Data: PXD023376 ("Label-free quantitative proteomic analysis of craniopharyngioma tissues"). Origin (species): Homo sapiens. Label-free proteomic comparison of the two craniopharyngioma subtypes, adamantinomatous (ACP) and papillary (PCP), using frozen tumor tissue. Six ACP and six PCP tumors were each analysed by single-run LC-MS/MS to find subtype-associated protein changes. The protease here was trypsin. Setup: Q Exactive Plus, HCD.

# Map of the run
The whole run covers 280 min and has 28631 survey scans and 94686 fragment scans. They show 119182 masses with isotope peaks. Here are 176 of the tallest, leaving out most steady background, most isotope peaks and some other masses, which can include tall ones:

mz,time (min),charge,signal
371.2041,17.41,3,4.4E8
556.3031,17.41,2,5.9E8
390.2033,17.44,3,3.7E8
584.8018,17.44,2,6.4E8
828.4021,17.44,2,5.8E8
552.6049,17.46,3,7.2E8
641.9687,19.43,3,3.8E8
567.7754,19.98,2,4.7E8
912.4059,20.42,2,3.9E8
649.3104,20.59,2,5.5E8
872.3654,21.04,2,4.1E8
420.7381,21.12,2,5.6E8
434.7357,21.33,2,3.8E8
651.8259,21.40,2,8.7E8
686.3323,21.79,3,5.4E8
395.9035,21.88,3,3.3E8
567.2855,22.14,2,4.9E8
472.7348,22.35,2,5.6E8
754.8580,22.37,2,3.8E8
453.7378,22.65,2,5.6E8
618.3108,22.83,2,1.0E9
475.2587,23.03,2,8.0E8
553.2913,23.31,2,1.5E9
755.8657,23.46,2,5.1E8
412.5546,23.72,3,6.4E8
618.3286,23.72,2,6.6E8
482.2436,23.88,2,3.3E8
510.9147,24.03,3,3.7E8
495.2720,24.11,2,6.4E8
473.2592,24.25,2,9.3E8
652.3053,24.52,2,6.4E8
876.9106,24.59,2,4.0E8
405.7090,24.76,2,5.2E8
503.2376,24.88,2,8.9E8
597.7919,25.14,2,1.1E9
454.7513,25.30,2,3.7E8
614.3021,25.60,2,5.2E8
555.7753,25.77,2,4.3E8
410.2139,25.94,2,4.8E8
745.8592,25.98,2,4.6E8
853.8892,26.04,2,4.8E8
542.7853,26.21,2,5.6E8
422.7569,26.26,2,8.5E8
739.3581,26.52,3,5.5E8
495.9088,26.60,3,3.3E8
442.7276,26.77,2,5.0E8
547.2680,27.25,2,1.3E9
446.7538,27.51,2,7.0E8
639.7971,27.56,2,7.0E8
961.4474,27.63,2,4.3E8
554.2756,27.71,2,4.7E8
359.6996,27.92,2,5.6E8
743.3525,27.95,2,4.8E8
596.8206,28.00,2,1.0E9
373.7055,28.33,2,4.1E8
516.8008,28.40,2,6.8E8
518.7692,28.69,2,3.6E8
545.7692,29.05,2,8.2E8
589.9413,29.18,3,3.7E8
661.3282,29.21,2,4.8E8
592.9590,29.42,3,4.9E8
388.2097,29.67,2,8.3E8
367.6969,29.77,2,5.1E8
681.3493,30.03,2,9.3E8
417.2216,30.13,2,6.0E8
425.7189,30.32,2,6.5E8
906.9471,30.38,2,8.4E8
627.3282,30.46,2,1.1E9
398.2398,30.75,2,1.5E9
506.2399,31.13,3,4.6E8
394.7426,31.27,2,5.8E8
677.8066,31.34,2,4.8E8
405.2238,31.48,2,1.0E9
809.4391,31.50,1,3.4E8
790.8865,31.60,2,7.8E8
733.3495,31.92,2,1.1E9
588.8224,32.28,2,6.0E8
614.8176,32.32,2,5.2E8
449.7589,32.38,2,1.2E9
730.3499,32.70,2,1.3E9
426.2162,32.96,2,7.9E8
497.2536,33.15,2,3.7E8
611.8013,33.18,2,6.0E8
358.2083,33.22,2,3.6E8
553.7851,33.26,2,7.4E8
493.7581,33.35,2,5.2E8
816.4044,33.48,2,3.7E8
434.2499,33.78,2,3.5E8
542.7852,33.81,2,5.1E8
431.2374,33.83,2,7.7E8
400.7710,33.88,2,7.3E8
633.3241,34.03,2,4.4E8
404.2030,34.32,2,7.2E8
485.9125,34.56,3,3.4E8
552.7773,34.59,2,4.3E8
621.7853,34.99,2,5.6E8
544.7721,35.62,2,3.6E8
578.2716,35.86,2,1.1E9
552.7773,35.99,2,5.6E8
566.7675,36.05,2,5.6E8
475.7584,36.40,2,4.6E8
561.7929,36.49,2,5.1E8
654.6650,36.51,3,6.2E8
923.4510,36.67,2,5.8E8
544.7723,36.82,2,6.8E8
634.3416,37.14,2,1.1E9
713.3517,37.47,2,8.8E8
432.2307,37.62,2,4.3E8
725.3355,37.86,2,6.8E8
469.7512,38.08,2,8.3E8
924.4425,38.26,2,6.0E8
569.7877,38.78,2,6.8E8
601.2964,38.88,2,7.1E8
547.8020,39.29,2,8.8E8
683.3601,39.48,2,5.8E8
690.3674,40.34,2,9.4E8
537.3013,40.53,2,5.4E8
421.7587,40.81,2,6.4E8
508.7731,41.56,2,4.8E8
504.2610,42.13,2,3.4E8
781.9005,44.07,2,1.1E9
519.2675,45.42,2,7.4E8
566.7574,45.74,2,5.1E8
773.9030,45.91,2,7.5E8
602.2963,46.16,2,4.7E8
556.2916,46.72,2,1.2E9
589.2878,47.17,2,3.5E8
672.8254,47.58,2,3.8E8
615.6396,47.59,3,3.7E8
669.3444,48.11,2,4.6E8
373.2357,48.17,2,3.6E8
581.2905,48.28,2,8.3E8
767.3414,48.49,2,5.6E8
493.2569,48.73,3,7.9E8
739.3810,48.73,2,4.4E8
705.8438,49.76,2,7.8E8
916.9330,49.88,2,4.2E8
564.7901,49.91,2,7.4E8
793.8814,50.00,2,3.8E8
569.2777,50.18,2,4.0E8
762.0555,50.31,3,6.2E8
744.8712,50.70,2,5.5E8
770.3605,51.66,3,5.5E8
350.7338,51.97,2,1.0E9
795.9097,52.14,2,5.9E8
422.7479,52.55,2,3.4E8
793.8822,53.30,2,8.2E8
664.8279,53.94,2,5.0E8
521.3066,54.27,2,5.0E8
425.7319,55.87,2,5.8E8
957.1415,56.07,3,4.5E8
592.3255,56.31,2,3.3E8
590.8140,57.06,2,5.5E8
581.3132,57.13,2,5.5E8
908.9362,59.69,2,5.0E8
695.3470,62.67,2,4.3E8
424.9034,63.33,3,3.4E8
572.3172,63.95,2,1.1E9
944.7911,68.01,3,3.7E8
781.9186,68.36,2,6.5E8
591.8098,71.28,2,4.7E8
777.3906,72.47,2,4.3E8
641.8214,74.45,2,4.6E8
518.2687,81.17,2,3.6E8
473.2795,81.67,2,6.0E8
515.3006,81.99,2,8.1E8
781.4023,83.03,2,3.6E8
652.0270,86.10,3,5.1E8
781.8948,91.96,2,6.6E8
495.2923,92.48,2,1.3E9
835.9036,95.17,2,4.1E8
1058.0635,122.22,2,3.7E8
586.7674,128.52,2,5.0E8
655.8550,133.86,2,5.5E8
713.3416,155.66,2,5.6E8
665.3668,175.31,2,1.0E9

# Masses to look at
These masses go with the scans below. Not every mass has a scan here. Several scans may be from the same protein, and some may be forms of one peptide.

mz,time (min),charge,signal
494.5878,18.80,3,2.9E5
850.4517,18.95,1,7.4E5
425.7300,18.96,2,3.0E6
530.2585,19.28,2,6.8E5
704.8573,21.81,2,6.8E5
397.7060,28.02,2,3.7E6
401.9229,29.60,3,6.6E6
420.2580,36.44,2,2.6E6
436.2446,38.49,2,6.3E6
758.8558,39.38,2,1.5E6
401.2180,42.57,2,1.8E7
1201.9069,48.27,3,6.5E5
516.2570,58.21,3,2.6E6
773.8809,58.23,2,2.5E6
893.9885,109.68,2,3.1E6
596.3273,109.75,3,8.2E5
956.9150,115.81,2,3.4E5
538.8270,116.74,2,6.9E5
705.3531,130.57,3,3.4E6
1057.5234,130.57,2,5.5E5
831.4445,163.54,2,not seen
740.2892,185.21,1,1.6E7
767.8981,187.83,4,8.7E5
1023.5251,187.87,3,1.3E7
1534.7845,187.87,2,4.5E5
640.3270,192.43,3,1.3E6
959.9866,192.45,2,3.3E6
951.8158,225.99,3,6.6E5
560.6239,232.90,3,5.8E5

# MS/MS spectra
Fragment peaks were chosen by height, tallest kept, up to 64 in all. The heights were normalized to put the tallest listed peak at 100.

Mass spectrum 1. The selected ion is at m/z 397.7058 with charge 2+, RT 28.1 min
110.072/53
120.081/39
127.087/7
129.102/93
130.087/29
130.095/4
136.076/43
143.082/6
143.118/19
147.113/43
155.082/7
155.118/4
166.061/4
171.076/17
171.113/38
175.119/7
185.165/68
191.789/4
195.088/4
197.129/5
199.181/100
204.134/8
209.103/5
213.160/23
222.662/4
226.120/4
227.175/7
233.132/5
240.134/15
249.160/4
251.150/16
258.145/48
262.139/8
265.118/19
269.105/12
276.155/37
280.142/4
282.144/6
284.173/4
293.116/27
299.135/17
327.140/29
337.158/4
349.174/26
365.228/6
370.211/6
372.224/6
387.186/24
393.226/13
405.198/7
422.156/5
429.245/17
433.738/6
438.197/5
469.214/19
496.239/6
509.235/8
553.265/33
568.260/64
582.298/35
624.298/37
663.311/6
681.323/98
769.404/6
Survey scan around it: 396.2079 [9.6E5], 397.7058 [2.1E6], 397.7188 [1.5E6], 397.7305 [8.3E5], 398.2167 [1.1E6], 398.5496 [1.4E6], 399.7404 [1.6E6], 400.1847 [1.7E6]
Fragment ions:
m/z 147.113: y1
m/z 262.139: y2
m/z 349.174: y3
m/z 496.239: y4
m/z 553.265: y5
m/z 624.298: y6
m/z 681.323: y7
m/z 171.113: b2
m/z 129.102: y1-H2O
m/z 130.087: y1-NH3
m/z 663.311: y7-H2O
m/z 143.118: a2
m/z 120.081: Imm-F
Plausible peptides: {"LGAGFSDK": "99%"}
Protein: Trifunctional enzyme subunit beta, mitochondrial (HADHB, P55084)

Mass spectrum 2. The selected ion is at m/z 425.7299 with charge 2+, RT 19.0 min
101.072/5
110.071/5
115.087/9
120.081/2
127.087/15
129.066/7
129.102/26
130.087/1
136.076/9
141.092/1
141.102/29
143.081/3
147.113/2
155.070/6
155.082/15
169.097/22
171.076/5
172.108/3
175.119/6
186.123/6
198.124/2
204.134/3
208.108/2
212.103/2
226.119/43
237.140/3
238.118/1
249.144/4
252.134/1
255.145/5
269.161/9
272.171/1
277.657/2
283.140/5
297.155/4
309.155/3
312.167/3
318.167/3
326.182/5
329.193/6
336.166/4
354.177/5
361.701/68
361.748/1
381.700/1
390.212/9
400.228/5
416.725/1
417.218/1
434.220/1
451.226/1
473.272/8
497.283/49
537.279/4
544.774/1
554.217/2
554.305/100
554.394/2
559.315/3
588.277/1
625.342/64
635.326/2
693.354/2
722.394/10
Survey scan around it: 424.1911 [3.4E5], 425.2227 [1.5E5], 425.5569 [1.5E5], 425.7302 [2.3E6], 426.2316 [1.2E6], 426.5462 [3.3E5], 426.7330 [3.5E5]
Fragment ions:
m/z 175.119: y1
m/z 554.305: y4
m/z 277.657: y4++
m/z 625.342: y5
m/z 722.394: y6
m/z 361.701: y6++
m/z 226.119: b2
m/z 297.155: b3
m/z 537.279: y4-NH3
m/z 208.108: b2-H2O
m/z 101.072: a1
m/z 198.124: a2
m/z 269.161: a3
m/z 416.725: prec-H2O++
m/z 417.218: prec-NH3++
m/z 141.102: int. PA-CO
m/z 169.097: int. PA
m/z 110.071: Imm-H
Plausible peptides: {"QPAHLER": "90%"}
Protein: BBSome complex member BBS7 (BBS7, Q8IWZ6)

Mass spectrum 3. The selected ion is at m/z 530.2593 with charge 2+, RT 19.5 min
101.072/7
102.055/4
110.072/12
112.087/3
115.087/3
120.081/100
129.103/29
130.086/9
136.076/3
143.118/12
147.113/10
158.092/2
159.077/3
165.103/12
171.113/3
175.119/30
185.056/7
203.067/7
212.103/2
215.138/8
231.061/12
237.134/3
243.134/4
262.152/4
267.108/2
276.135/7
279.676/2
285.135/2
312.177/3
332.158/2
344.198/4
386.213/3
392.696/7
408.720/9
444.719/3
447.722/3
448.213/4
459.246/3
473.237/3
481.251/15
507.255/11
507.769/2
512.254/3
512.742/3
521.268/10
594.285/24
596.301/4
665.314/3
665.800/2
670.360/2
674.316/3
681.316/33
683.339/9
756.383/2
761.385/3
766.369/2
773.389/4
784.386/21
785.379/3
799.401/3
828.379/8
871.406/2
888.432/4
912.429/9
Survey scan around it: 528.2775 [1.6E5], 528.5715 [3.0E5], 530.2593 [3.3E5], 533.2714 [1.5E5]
Fragment ions:
m/z 175.119: y1
m/z 312.177: y2
m/z 459.246: y3
m/z 596.301: y4
m/z 683.339: y5
m/z 784.386: y6
m/z 392.696: y6++
m/z 912.429: y7
m/z 276.135: b2
m/z 158.092: y1-NH3
m/z 766.369: y6-H2O
m/z 447.722: y7-H2O++
m/z 448.213: y7-NH3++
m/z 285.135: int. HF
m/z 101.072: Imm-Q
m/z 110.072: Imm-H
m/z 112.087: Imm-R-NH3
m/z 120.081: Imm-F
Plausible peptides: {"FQTSHFHR": "99%"}
Protein: Protein FAM83H (FAM83H, Q6ZRV2)

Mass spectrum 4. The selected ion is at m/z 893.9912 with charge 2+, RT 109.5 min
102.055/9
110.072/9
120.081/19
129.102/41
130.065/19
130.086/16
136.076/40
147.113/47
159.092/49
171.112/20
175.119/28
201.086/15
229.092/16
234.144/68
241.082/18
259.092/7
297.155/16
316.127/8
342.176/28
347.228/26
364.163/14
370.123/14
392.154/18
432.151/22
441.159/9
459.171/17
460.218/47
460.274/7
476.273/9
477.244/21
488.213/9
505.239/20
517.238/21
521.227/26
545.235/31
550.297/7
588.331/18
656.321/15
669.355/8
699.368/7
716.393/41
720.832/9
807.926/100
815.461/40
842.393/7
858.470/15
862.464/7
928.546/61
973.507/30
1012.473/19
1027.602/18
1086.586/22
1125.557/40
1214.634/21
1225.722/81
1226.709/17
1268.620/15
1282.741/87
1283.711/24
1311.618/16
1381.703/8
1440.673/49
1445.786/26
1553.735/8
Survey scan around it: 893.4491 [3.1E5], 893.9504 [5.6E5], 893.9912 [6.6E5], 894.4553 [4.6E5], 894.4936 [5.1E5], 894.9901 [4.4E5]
Fragment ions:
m/z 147.113: y1
m/z 460.274: y4
m/z 588.331: y5
m/z 716.393: y6
m/z 815.461: y7
m/z 928.546: y8
m/z 1027.602: y9
m/z 1225.722: y11
m/z 1282.741: y12
m/z 1445.786: y13
m/z 171.112: b2
m/z 342.176: b4
m/z 505.239: b5
m/z 129.102: y1-H2O
m/z 130.086: y1-NH3
m/z 699.368: y6-NH3
m/z 488.213: b5-NH3
m/z 545.235: b6-NH3
m/z 842.393: b9-NH3
m/z 477.244: a5
m/z 229.092: int. GGN
m/z 392.154: int. GGNY
m/z 102.055: Imm-E
m/z 136.076: Imm-Y
Plausible peptides: {"LGGNYGPTVLVQQEALK": "99%"}
Protein: Branched-chain-amino-acid aminotransferase, mitochondrial (BCAT2, O15382)
Another precursor seems to contribute: GDARPAEIDSLWEISK, charge 2, m/z 893.95; its peaks: y2 234.144, y3 347.228, y4 476.273, y7 862.464, b10 1012.473, b11 1125.557, b13 1440.673

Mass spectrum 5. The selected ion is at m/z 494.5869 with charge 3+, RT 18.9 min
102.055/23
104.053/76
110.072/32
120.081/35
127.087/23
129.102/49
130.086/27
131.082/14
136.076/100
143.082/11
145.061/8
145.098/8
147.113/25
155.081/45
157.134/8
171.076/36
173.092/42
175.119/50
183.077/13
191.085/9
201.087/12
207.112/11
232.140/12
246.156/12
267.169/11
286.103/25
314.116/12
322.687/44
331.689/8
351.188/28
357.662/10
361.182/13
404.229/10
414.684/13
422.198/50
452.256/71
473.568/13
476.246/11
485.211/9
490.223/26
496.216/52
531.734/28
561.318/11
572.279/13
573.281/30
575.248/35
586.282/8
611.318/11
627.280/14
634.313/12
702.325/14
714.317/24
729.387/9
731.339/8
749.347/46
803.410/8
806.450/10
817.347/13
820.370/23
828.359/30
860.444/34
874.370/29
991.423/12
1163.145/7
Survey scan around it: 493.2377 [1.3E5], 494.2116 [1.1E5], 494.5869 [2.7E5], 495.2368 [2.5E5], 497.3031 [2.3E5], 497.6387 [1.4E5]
Fragment ions:
m/z 175.119: y1
m/z 246.156: y2
m/z 476.246: y4
m/z 634.313: y6
m/z 749.347: y7
m/z 820.370: y8
m/z 351.188: b3
m/z 561.318: b5
m/z 331.689: b6++
m/z 731.339: y7-H2O
m/z 586.282: y12-NH3++
m/z 322.687: b6-H2O++
m/z 102.055: Imm-E
m/z 110.072: Imm-H
Plausible peptides: {"RHGPLTADGTTEAR": "99%"}
Protein: Tenascin-X (TNXB, P22105)

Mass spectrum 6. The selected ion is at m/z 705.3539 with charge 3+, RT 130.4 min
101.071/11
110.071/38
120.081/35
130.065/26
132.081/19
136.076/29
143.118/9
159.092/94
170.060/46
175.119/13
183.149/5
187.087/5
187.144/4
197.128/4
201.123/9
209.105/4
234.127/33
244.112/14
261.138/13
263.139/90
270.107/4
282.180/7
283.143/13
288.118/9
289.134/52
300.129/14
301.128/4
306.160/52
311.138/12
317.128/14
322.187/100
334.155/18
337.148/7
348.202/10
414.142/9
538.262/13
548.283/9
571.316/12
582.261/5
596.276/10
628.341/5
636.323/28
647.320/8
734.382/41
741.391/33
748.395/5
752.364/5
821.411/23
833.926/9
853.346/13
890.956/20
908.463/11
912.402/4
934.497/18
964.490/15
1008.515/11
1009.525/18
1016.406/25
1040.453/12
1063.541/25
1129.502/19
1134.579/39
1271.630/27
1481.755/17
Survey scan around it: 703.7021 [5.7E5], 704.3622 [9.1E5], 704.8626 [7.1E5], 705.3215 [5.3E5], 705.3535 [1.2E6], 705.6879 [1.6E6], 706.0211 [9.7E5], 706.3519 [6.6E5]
Fragment ions:
m/z 175.119: y1
m/z 322.187: y2
m/z 538.262: y4
m/z 734.382: y6
m/z 821.411: y7
m/z 934.497: y8
m/z 1063.541: y9
m/z 1134.579: y10
m/z 1271.630: y11
m/z 636.323: y11++
m/z 741.391: y13++
m/z 833.926: y15++
m/z 890.956: y16++
m/z 964.490: y17++
m/z 334.155: b2
m/z 647.320: b11++
m/z 582.261: b10-NH3++
m/z 306.160: a2
m/z 197.128: int. PV
m/z 201.123: int. LS
m/z 209.105: int. HA
m/z 300.129: int. NGQ
m/z 348.202: int. PIH
m/z 548.283: int. PIHAE
m/z 101.071: Imm-Q
m/z 110.071: Imm-H
m/z 120.081: Imm-F
m/z 159.092: Imm-W
Plausible peptides: {"WFNGQPIHAELSPVTDFR": "99%"}
Protein: Splicing factor U2AF 35 kDa subunit (U2AF1, Q01081)

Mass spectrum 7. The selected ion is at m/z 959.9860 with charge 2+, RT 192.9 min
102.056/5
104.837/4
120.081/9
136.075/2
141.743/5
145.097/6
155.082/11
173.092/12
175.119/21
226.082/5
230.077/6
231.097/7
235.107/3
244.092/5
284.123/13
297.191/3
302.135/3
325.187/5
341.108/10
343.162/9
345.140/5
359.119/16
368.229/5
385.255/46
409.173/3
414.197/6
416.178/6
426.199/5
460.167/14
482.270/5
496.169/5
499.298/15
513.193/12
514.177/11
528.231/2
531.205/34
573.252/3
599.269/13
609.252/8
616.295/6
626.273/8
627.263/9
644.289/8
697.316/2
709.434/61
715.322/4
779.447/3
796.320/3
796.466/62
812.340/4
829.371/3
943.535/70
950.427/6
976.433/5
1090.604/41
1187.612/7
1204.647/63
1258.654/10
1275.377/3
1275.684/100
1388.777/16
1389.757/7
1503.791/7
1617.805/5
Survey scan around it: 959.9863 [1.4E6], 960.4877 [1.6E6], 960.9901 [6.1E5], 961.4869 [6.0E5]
Fragment ions:
m/z 175.119: y1
m/z 385.255: y3
m/z 499.298: y4
m/z 709.434: y6
m/z 796.466: y7
m/z 943.535: y8
m/z 1090.604: y9
m/z 1204.647: y10
m/z 1275.684: y11
m/z 1388.777: y12
m/z 1503.791: y13
m/z 173.092: b2
m/z 302.135: b3
m/z 416.178: b4
m/z 531.205: b5
m/z 644.289: b6
m/z 715.322: b7
m/z 829.371: b8
m/z 976.433: b9
m/z 368.229: y3-NH3
m/z 482.270: y4-NH3
m/z 779.447: y7-NH3
m/z 1187.612: y10-NH3
m/z 1258.654: y11-NH3
m/z 155.082: b2-H2O
m/z 284.123: b3-H2O
m/z 513.193: b5-H2O
m/z 514.177: b5-NH3
m/z 626.273: b6-H2O
m/z 627.263: b6-NH3
m/z 697.316: b7-H2O
m/z 812.340: b8-NH3
m/z 145.097: a2
m/z 616.295: a6
m/z 226.082: int. EN-H2O
m/z 230.077: int. ND
m/z 231.097: int. TE
m/z 235.107: int. FS
m/z 244.092: int. EN
m/z 325.187: int. PLN
m/z 341.108: int. END-H2O
m/z 343.162: int. NDI
m/z 345.140: int. TEN
m/z 359.119: int. END
m/z 414.197: int. NDIA
m/z 460.167: int. TEND
m/z 102.056: Imm-E
m/z 120.081: Imm-F
Plausible peptides: {"ATENDIANFFSPLNPIR": "99%"}
Protein: Heterogeneous nuclear ribonucleoprotein H3 (HNRNPH3, P31942)

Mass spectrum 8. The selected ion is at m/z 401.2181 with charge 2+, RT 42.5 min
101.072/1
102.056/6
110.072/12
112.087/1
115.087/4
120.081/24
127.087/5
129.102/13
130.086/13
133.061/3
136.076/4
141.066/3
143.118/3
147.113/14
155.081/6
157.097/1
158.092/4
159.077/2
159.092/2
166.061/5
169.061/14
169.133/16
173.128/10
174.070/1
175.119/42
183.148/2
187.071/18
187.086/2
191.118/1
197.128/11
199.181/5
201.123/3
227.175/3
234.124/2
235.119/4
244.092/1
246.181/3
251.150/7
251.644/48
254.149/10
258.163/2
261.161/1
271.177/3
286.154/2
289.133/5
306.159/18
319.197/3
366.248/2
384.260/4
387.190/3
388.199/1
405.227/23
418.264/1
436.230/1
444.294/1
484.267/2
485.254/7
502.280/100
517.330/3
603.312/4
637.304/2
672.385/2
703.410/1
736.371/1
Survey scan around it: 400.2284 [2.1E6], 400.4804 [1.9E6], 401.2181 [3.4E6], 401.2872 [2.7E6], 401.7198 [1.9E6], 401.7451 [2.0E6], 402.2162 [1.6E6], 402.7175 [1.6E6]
Fragment ions: no assignments
Plausible peptides: none found

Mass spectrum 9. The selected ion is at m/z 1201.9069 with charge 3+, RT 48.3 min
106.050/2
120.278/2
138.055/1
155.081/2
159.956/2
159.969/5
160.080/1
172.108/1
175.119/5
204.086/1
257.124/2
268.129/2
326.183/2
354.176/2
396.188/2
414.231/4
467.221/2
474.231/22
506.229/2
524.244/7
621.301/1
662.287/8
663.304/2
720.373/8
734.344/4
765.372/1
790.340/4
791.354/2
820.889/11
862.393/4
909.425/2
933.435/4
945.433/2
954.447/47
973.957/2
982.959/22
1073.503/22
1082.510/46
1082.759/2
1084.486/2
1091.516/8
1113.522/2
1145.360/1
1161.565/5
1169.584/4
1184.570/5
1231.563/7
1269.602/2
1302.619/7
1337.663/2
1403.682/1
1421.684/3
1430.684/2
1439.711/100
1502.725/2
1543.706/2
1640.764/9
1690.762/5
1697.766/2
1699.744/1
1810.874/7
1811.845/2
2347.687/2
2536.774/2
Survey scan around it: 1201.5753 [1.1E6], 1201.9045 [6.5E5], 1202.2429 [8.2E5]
Fragment ions: no assignments
Plausible peptides: no reliable match

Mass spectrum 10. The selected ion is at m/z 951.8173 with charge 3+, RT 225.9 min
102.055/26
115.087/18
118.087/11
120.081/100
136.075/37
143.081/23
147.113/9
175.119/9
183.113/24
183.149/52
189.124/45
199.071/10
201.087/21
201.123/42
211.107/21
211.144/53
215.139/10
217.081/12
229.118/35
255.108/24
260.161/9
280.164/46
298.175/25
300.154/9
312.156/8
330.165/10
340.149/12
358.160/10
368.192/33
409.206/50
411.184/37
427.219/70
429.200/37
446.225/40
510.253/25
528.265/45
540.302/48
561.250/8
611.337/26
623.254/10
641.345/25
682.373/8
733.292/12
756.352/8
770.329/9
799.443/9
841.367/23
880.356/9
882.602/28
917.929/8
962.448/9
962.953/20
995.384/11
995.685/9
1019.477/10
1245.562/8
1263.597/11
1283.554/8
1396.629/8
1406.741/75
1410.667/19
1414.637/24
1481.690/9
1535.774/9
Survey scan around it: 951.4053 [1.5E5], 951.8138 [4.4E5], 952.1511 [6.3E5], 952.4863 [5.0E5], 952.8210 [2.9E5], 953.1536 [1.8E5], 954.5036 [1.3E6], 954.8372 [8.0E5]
Fragment ions:
m/z 118.087: y1
m/z 189.124: y2
m/z 260.161: y3
m/z 799.443: y8
m/z 229.118: b2
m/z 358.160: b3
m/z 429.200: b4
m/z 528.265: b5
m/z 641.345: b6
m/z 1263.597: b11
m/z 1410.667: b12
m/z 1481.690: b13
m/z 211.107: b2-H2O
m/z 340.149: b3-H2O
m/z 411.184: b4-H2O
m/z 510.253: b5-H2O
m/z 962.448: b18-H2O++
m/z 962.953: b18-NH3++
m/z 1019.477: b19-NH3++
m/z 102.055: a1
m/z 201.123: a2
m/z 330.165: a3
m/z 280.164: int. PIS-H2O
m/z 298.175: int. PIS
m/z 300.154: int. VEA
m/z 427.219: int. PISE
m/z 540.302: int. PISEI
m/z 611.337: int. PISEIA
m/z 770.329: int. PDHC[Carbamidomethyl]IF
m/z 120.081: Imm-F
Plausible peptides: {"EVEAVIPDHC[Carbamidomethyl]IFASNTSALPISEIAAV": "90%"}
Protein: Trifunctional enzyme subunit alpha, mitochondrial (HADHA, P40939)

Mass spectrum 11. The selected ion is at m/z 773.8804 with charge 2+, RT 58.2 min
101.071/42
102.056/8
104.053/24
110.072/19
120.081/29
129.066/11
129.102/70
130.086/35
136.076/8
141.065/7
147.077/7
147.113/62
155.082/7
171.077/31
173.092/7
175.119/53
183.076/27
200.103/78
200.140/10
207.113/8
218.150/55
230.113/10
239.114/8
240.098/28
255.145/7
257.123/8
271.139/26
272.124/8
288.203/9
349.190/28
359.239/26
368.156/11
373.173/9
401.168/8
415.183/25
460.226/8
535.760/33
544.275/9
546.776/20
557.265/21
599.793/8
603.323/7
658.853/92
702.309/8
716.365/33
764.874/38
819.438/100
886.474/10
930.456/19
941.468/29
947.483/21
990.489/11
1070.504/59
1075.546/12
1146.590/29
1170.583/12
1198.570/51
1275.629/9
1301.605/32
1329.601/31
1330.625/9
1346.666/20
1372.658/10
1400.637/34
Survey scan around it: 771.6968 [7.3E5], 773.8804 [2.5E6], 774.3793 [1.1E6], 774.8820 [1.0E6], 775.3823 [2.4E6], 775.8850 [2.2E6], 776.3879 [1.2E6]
Fragment ions:
m/z 147.113: y1
m/z 218.150: y2
m/z 349.190: y3
m/z 990.489: y9
m/z 1146.590: y10
m/z 658.853: y12++
m/z 716.365: y13++
m/z 401.168: b4
m/z 557.265: b5
m/z 941.468: b9
m/z 1070.504: b10
m/z 535.760: b10++
m/z 1198.570: b11
m/z 599.793: b11++
m/z 1329.601: b12
m/z 1400.637: b13
m/z 129.102: y1-H2O
m/z 130.086: y1-NH3
m/z 200.140: y2-H2O
m/z 460.226: y4-NH3
m/z 373.173: a4
m/z 1372.658: a13
m/z 764.874: prec-H2O++
m/z 272.124: int. PSS
m/z 101.071: Imm-Q
m/z 102.056: Imm-E
m/z 104.053: Imm-M
Plausible peptides: {"DN[Deamidated]GIRPSSLEQMAK": "90%"}
Protein: Trifunctional enzyme subunit beta, mitochondrial (HADHB, P55084)

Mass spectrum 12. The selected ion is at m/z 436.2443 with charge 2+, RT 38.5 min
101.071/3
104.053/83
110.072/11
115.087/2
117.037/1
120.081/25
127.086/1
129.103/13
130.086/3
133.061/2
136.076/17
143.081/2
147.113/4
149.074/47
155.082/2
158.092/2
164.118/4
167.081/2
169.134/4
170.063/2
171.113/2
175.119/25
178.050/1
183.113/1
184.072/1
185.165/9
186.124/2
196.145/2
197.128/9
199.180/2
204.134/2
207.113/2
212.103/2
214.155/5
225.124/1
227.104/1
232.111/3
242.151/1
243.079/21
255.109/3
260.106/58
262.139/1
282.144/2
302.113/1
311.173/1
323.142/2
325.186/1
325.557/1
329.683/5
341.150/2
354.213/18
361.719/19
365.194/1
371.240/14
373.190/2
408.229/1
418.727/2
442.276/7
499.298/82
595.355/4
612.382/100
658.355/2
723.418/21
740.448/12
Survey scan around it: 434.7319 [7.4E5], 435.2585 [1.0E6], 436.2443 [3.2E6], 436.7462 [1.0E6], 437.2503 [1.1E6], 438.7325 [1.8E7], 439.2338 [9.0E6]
Fragment ions:
m/z 175.119: y1
m/z 371.240: y3
m/z 442.276: y4
m/z 499.298: y5
m/z 612.382: y6
m/z 740.448: y7
m/z 260.106: b2
m/z 373.190: b3
m/z 158.092: y1-NH3
m/z 354.213: y3-NH3
m/z 595.355: y6-NH3
m/z 723.418: y7-NH3
m/z 243.079: b2-NH3
m/z 232.111: a2
m/z 169.134: int. PV-CO
m/z 171.113: int. IG
m/z 197.128: int. PV
m/z 214.155: int. QI-CO
m/z 242.151: int. QI
m/z 325.186: int. GAPV
m/z 101.071: Imm-Q
m/z 104.053: Imm-M
Plausible peptides: {"MQIGAPVR": "99%"}
Protein: Polypeptide N-acetylgalactosaminyltransferase 3 (GALNT3, Q14435)

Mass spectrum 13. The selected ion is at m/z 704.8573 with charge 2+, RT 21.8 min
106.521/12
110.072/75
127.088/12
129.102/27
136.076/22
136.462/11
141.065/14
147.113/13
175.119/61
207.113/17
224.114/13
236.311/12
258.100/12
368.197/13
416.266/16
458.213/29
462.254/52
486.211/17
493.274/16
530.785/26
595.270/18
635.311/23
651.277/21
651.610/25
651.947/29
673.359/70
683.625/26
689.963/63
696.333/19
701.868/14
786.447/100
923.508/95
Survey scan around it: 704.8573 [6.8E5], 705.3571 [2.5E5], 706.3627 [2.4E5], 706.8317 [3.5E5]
Fragment ions:
m/z 175.119: y1
m/z 416.266: y3
m/z 673.359: y5
m/z 786.447: y6
m/z 923.508: y7
m/z 462.254: y7++
m/z 530.785: y8++
m/z 486.211: b4
m/z 207.113: a2
m/z 458.213: a4
m/z 696.333: prec-NH3++
m/z 110.072: Imm-H
m/z 136.076: Imm-Y
Plausible peptides: {"AYNHHIQELQR": "99%"}
Protein: Vacuolar protein sorting-associated protein 18 homolog (VPS18, Q9P253)

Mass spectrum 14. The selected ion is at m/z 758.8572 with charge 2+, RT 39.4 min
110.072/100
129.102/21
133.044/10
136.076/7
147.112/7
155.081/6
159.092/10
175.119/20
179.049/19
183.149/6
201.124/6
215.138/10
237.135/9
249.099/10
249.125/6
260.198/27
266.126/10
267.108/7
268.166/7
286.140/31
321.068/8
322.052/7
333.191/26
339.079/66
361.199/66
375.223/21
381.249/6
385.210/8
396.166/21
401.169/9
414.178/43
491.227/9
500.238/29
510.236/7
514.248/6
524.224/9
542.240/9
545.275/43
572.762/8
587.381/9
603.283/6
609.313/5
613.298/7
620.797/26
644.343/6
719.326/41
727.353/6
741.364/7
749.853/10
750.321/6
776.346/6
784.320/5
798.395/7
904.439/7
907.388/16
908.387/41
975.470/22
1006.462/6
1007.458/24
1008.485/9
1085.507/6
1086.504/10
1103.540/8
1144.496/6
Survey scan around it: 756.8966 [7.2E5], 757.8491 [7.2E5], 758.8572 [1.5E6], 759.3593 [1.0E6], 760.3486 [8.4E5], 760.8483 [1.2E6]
Fragment ions:
m/z 179.049: y1
m/z 339.079: y2
m/z 719.326: y6
m/z 904.439: y8
m/z 975.470: y9
m/z 1103.540: y10
m/z 620.797: y11++
m/z 414.178: b3
m/z 542.240: b4
m/z 798.395: b7
m/z 321.068: y2-H2O
m/z 1086.504: y10-NH3
m/z 396.166: b3-H2O
m/z 524.224: b4-H2O
m/z 249.125: a2
m/z 749.853: prec-H2O++
m/z 268.166: int. PIG
m/z 381.249: int. PIGL
m/z 110.072: Imm-H
m/z 133.044: Imm-C(cam)
Plausible peptides: {"EFHQAGKPIGLC[Carbamidomethyl]C[Carbamidomethyl]": "99%"}
Protein: Glutamine amidotransferase-like class 1 domain-containing protein 3, mitochondrial (GATD3, P0DPI2)

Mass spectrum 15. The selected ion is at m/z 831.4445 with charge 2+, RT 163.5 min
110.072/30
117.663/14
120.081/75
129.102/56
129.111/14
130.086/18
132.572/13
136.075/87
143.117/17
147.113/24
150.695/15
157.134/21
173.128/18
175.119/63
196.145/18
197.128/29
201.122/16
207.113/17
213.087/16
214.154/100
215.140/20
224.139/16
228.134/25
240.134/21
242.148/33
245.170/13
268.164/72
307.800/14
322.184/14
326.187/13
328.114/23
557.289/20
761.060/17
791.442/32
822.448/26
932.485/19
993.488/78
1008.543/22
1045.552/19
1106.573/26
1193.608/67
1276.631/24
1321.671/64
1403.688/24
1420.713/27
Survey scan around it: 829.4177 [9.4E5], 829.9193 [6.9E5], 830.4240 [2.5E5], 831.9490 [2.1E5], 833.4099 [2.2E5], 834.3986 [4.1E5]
Fragment ions:
m/z 175.119: y1
m/z 322.184: y2
m/z 791.442: y6
m/z 993.488: y8
m/z 1106.573: y9
m/z 1193.608: y10
m/z 1321.671: y11
m/z 1420.713: y12
m/z 242.148: b2
m/z 1403.688: y12-NH3
m/z 224.139: b2-H2O
m/z 214.154: a2
m/z 822.448: prec-H2O++
m/z 173.128: int. SI-CO
m/z 201.122: int. SI
m/z 228.134: int. VQ
m/z 120.081: Imm-F
m/z 129.111: Imm-R
Plausible peptides: {"QIVQSISDLNEIFR": "99%"}
Protein: Syntaxin-16 (STX16, O14662)

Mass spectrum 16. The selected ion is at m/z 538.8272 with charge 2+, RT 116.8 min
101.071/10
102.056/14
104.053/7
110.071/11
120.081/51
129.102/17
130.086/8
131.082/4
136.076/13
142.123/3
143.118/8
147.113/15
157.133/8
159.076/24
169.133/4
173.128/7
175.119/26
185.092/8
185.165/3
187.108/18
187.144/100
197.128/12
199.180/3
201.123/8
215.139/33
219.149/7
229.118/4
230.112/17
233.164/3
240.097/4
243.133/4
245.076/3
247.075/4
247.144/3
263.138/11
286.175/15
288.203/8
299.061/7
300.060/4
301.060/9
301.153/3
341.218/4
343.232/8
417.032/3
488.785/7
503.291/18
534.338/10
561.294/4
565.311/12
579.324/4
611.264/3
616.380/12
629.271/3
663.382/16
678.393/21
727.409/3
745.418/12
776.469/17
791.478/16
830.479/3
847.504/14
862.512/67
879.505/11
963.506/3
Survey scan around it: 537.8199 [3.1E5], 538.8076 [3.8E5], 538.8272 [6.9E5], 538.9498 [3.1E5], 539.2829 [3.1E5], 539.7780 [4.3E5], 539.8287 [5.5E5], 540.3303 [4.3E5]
Fragment ions:
m/z 175.119: y1
m/z 565.311: y4
m/z 678.393: y5
m/z 791.478: y6
m/z 862.512: y7
m/z 215.139: b2
m/z 286.175: b3
m/z 197.128: b2-H2O
m/z 187.144: a2
m/z 341.218: int. LLN
m/z 136.076: Imm-Y
Plausible peptides: {"TIALLNIYR": "98%"}
Protein: Splicing factor U2AF 35 kDa subunit (U2AF1, Q01081)

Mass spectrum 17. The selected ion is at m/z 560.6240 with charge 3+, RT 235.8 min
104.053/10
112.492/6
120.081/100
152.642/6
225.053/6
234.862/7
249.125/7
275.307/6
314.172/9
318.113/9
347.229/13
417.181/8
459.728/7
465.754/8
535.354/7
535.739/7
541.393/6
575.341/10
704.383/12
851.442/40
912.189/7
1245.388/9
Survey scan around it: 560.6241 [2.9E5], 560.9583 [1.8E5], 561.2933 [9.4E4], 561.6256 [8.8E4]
Fragment ions:
m/z 347.229: y3
m/z 575.341: y5
m/z 704.383: y6
m/z 851.442: y7
m/z 318.113: b3
m/z 417.181: b4
m/z 314.172: int. IEA
m/z 104.053: Imm-M
m/z 120.081: Imm-F
Plausible peptides: {"ADMVIEAVFEDLSLK": "90%"}
Protein: Trifunctional enzyme subunit alpha, mitochondrial (HADHA, P40939)

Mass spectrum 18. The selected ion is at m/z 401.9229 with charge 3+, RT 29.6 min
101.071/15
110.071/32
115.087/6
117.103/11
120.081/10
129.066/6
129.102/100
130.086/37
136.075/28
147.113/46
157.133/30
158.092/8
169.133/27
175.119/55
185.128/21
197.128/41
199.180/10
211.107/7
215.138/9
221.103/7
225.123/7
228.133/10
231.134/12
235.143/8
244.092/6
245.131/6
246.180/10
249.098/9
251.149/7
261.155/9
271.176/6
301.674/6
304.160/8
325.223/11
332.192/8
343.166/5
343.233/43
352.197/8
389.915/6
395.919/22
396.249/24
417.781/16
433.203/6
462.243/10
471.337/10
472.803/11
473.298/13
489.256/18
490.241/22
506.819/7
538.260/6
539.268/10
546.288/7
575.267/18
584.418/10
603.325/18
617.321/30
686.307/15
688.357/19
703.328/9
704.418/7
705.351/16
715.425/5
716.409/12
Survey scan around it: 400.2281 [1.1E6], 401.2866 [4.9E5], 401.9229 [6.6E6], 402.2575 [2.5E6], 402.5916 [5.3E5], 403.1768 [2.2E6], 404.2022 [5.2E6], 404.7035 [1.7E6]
Fragment ions:
m/z 147.113: y1
m/z 246.180: y2
m/z 343.233: y3
m/z 471.337: y4
m/z 584.418: y5
m/z 417.781: y7++
m/z 129.102: y1-H2O
m/z 130.086: y1-NH3
m/z 325.223: y3-H2O
m/z 473.298: y8-NH3++
m/z 225.123: b2-NH3
m/z 352.197: b3-H2O
m/z 489.256: b4-H2O
m/z 490.241: b4-NH3
m/z 245.131: b4-H2O++
m/z 603.325: b5-NH3
m/z 301.674: b5-H2O++
m/z 715.425: b6-H2O
m/z 716.409: b6-NH3
m/z 101.071: a1
m/z 395.919: prec-H2O+++
m/z 396.249: prec-NH3+++
m/z 110.071: Imm-H
Plausible peptides: {"QLQHLLKPVK": "99%"}
Protein: Inositol 1,4,5-trisphosphate-gated calcium channel ITPR3 (ITPR3, Q14573)

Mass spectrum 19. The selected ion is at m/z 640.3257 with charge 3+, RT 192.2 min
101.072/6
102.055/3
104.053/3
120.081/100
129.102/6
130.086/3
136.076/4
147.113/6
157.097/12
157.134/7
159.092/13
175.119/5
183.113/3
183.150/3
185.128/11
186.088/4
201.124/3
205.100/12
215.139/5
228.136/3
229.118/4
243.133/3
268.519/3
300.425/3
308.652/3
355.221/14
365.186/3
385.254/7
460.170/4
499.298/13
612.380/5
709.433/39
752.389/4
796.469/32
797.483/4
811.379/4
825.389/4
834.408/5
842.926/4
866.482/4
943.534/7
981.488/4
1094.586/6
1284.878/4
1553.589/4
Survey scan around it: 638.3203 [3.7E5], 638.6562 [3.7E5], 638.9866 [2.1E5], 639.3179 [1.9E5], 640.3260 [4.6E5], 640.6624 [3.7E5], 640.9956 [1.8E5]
Same neutral mass as scan 7, in a different charge state. Recurring here: scan 7's y1, y3, y4, y6, y7 and y8.
Fragment ions:
m/z 175.119: y1
m/z 385.254: y3
m/z 499.298: y4
m/z 612.380: y5
m/z 709.433: y6
m/z 355.221: y6++
m/z 796.469: y7
m/z 943.534: y8
m/z 752.389: y13++
m/z 157.134: int. IA-CO
m/z 185.128: int. IA
m/z 186.088: int. AN
m/z 201.124: int. DI-CO
m/z 228.136: int. LN
m/z 229.118: int. DI
m/z 460.170: int. TEND
m/z 102.055: Imm-E
m/z 120.081: Imm-F
Plausible peptides: {"ATENDIANFFSPLNPIR": "99%"}
Protein: Heterogeneous nuclear ribonucleoprotein H3 (HNRNPH3, P31942)

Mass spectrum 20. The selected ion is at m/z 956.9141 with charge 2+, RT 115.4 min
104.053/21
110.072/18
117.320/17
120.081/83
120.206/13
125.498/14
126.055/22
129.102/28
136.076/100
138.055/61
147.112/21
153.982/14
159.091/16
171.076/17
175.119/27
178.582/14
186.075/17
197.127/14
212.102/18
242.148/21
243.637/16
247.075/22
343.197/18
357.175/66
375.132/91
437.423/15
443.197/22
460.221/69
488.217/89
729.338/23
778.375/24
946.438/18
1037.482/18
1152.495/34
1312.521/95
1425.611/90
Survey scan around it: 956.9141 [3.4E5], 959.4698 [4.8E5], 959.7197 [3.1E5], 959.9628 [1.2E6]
Fragment ions:
m/z 147.112: y1
m/z 778.375: y6
m/z 1037.482: y8
m/z 1152.495: y9
m/z 1312.521: y10
m/z 1425.611: y11
m/z 247.075: b2
m/z 375.132: b4
m/z 488.217: b5
m/z 129.102: y1-H2O
m/z 460.221: a5
m/z 242.148: int. AGI
m/z 357.175: int. DAGI
m/z 104.053: Imm-M
Plausible peptides: {"MDAGIIC[Carbamidomethyl]DVC[Carbamidomethyl]TC[Carbamidomethyl]ELQK": "99%"}
Protein: Integrin beta-4 (ITGB4, P16144)

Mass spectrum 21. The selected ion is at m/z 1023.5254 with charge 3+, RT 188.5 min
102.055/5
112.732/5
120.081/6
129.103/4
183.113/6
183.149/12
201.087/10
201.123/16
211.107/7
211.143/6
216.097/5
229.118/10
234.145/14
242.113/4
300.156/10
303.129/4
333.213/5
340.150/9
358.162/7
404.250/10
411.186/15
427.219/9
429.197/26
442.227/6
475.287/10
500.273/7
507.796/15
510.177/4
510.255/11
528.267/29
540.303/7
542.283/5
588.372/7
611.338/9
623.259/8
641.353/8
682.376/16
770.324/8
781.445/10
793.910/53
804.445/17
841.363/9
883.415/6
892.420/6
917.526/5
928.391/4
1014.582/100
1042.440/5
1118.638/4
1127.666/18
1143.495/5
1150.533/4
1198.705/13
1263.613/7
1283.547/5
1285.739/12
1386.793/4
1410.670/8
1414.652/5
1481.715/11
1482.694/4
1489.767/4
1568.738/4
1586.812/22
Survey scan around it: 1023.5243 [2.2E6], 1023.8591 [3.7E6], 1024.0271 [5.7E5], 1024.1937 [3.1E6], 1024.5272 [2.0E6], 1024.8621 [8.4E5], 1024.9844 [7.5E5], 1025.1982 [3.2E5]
Compared with scan 10, this peptide measures about 215.12 Da heavier. Shared peaks include scan 10's b2, b3, b4, b5, b6, b11, b12 and b13. Shifted by that mass: scan 10's y1 to 333.213 (y3 here), y2 to 404.250 (y4 here), y3 to 475.287 (y5 here), y8 to 1014.582 (y10 here).
Fragment ions:
m/z 234.145: y2
m/z 333.213: y3
m/z 404.250: y4
m/z 475.287: y5
m/z 588.372: y6
m/z 804.445: y8
m/z 917.526: y9
m/z 1014.582: y10
m/z 507.796: y10++
m/z 1127.666: y11
m/z 1198.705: y12
m/z 1285.739: y13
m/z 1386.793: y14
m/z 229.118: b2
m/z 358.162: b3
m/z 429.197: b4
m/z 528.267: b5
m/z 641.353: b6
m/z 1263.613: b11
m/z 1410.670: b12
m/z 1481.715: b13
m/z 1568.738: b14
m/z 892.420: b16++
m/z 129.103: y1-H2O
m/z 211.107: b2-H2O
m/z 340.150: b3-H2O
m/z 411.186: b4-H2O
m/z 510.255: b5-H2O
m/z 883.415: b16-H2O++
m/z 102.055: a1
m/z 201.123: a2
m/z 500.273: a5
m/z 183.149: int. IP-CO
m/z 201.087: int. EA
m/z 211.143: int. IP
m/z 216.097: int. NT
m/z 300.156: int. VEA
m/z 303.129: int. SNT
m/z 427.219: int. PISE
m/z 510.177: int. PDHC[Carbamidomethyl]
m/z 540.303: int. PISEI
m/z 611.338: int. PISEIA
m/z 623.259: int. PDHC[Carbamidomethyl]I
m/z 770.324: int. PDHC[Carbamidomethyl]IF
m/z 120.081: Imm-F
Plausible peptides: {"EVEAVIPDHC[Carbamidomethyl]IFASNTSALPISEIAAVSK": "99%"}
Protein: Trifunctional enzyme subunit alpha, mitochondrial (HADHA, P40939)

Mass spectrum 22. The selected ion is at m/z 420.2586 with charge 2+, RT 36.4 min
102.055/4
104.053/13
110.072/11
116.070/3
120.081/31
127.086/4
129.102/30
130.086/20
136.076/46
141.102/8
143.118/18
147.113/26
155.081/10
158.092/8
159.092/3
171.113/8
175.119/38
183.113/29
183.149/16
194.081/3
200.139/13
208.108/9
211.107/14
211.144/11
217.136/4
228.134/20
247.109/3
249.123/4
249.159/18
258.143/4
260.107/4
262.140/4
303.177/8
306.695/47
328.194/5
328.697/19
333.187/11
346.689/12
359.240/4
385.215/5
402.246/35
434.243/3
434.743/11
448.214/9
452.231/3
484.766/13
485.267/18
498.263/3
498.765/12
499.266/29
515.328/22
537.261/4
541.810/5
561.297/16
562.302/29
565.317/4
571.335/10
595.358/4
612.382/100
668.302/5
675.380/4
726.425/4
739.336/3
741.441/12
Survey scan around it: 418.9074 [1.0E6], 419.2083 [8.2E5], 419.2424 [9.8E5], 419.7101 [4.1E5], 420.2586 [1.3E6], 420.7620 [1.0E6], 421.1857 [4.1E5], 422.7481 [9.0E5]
Fragment ions:
m/z 175.119: y1
m/z 303.177: y2
m/z 402.246: y3
m/z 515.328: y4
m/z 612.382: y5
m/z 306.695: y5++
m/z 726.425: y6
m/z 228.134: b2
m/z 158.092: y1-NH3
m/z 385.215: y3-NH3
m/z 595.358: y5-NH3
m/z 211.107: b2-NH3
m/z 200.139: a2
Plausible peptides: {"LNPLVQR": "99%"}
Protein: Protein FAM83H (FAM83H, Q6ZRV2)

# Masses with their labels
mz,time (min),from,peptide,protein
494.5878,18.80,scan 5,RHGPLTADGTTEAR,TNXB
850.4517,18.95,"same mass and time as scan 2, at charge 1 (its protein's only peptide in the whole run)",QPAHLER,BBS7 (rests on one peptide)
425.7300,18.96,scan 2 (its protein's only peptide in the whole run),QPAHLER,BBS7 (rests on one peptide)
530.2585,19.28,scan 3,FQTSHFHR,FAM83H
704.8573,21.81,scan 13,AYNHHIQELQR,VPS18
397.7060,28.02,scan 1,LGAGFSDK,HADHB
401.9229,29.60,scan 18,QLQHLLKPVK,ITPR3
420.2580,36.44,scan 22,LNPLVQR,FAM83H
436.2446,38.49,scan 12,MQIGAPVR,GALNT3
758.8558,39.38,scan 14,EFHQAGKPIGLC[Carbamidomethyl]C[Carbamidomethyl],GATD3
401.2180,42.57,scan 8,unknown,-
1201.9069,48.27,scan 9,unknown,-
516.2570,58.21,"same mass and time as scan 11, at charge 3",DN[Deamidated]GIRPSSLEQMAK,HADHB
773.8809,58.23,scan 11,DN[Deamidated]GIRPSSLEQMAK,HADHB
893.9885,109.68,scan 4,LGGNYGPTVLVQQEALK,BCAT2
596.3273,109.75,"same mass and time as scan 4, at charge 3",LGGNYGPTVLVQQEALK,BCAT2
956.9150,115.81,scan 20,MDAGIIC[Carbamidomethyl]DVC[Carbamidomethyl]TC[Carbamidomethyl]ELQK,ITGB4
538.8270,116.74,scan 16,TIALLNIYR,U2AF1
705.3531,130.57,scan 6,WFNGQPIHAELSPVTDFR,U2AF1
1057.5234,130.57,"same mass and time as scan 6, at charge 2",WFNGQPIHAELSPVTDFR,U2AF1
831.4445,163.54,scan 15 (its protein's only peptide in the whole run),QIVQSISDLNEIFR,STX16 (rests on one peptide)
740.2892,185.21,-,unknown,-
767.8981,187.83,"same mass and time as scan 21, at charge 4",EVEAVIPDHC[Carbamidomethyl]IFASNTSALPISEIAAVSK,HADHA
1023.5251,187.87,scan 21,EVEAVIPDHC[Carbamidomethyl]IFASNTSALPISEIAAVSK,HADHA
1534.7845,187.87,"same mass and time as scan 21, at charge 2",EVEAVIPDHC[Carbamidomethyl]IFASNTSALPISEIAAVSK,HADHA
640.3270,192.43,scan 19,ATENDIANFFSPLNPIR,HNRNPH3
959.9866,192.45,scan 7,ATENDIANFFSPLNPIR,HNRNPH3
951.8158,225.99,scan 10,EVEAVIPDHC[Carbamidomethyl]IFASNTSALPISEIAAV,HADHA
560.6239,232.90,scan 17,ADMVIEAVFEDLSLK,HADHA

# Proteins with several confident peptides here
- Scans 1 and 11: 2 peptides of Trifunctional enzyme subunit beta, mitochondrial (HADHB, P55084). These scans cover residues 121-128 and 278-291 of its 474 residues.
- Scans 3 and 22: 2 peptides of Protein FAM83H (FAM83H, Q6ZRV2). These scans cover residues 443-450 and 672-678 of its 1179 residues.
- Scans 6 and 16: 2 peptides of Splicing factor U2AF 35 kDa subunit (U2AF1, Q01081). These scans cover residues 45-53 and 134-151 of its 240 residues.
- Scans 10, 17 and 21: 3 peptides of Trifunctional enzyme subunit alpha, mitochondrial (HADHA, P40939). These scans cover residues 441-455 and 461-489 of its 763 residues.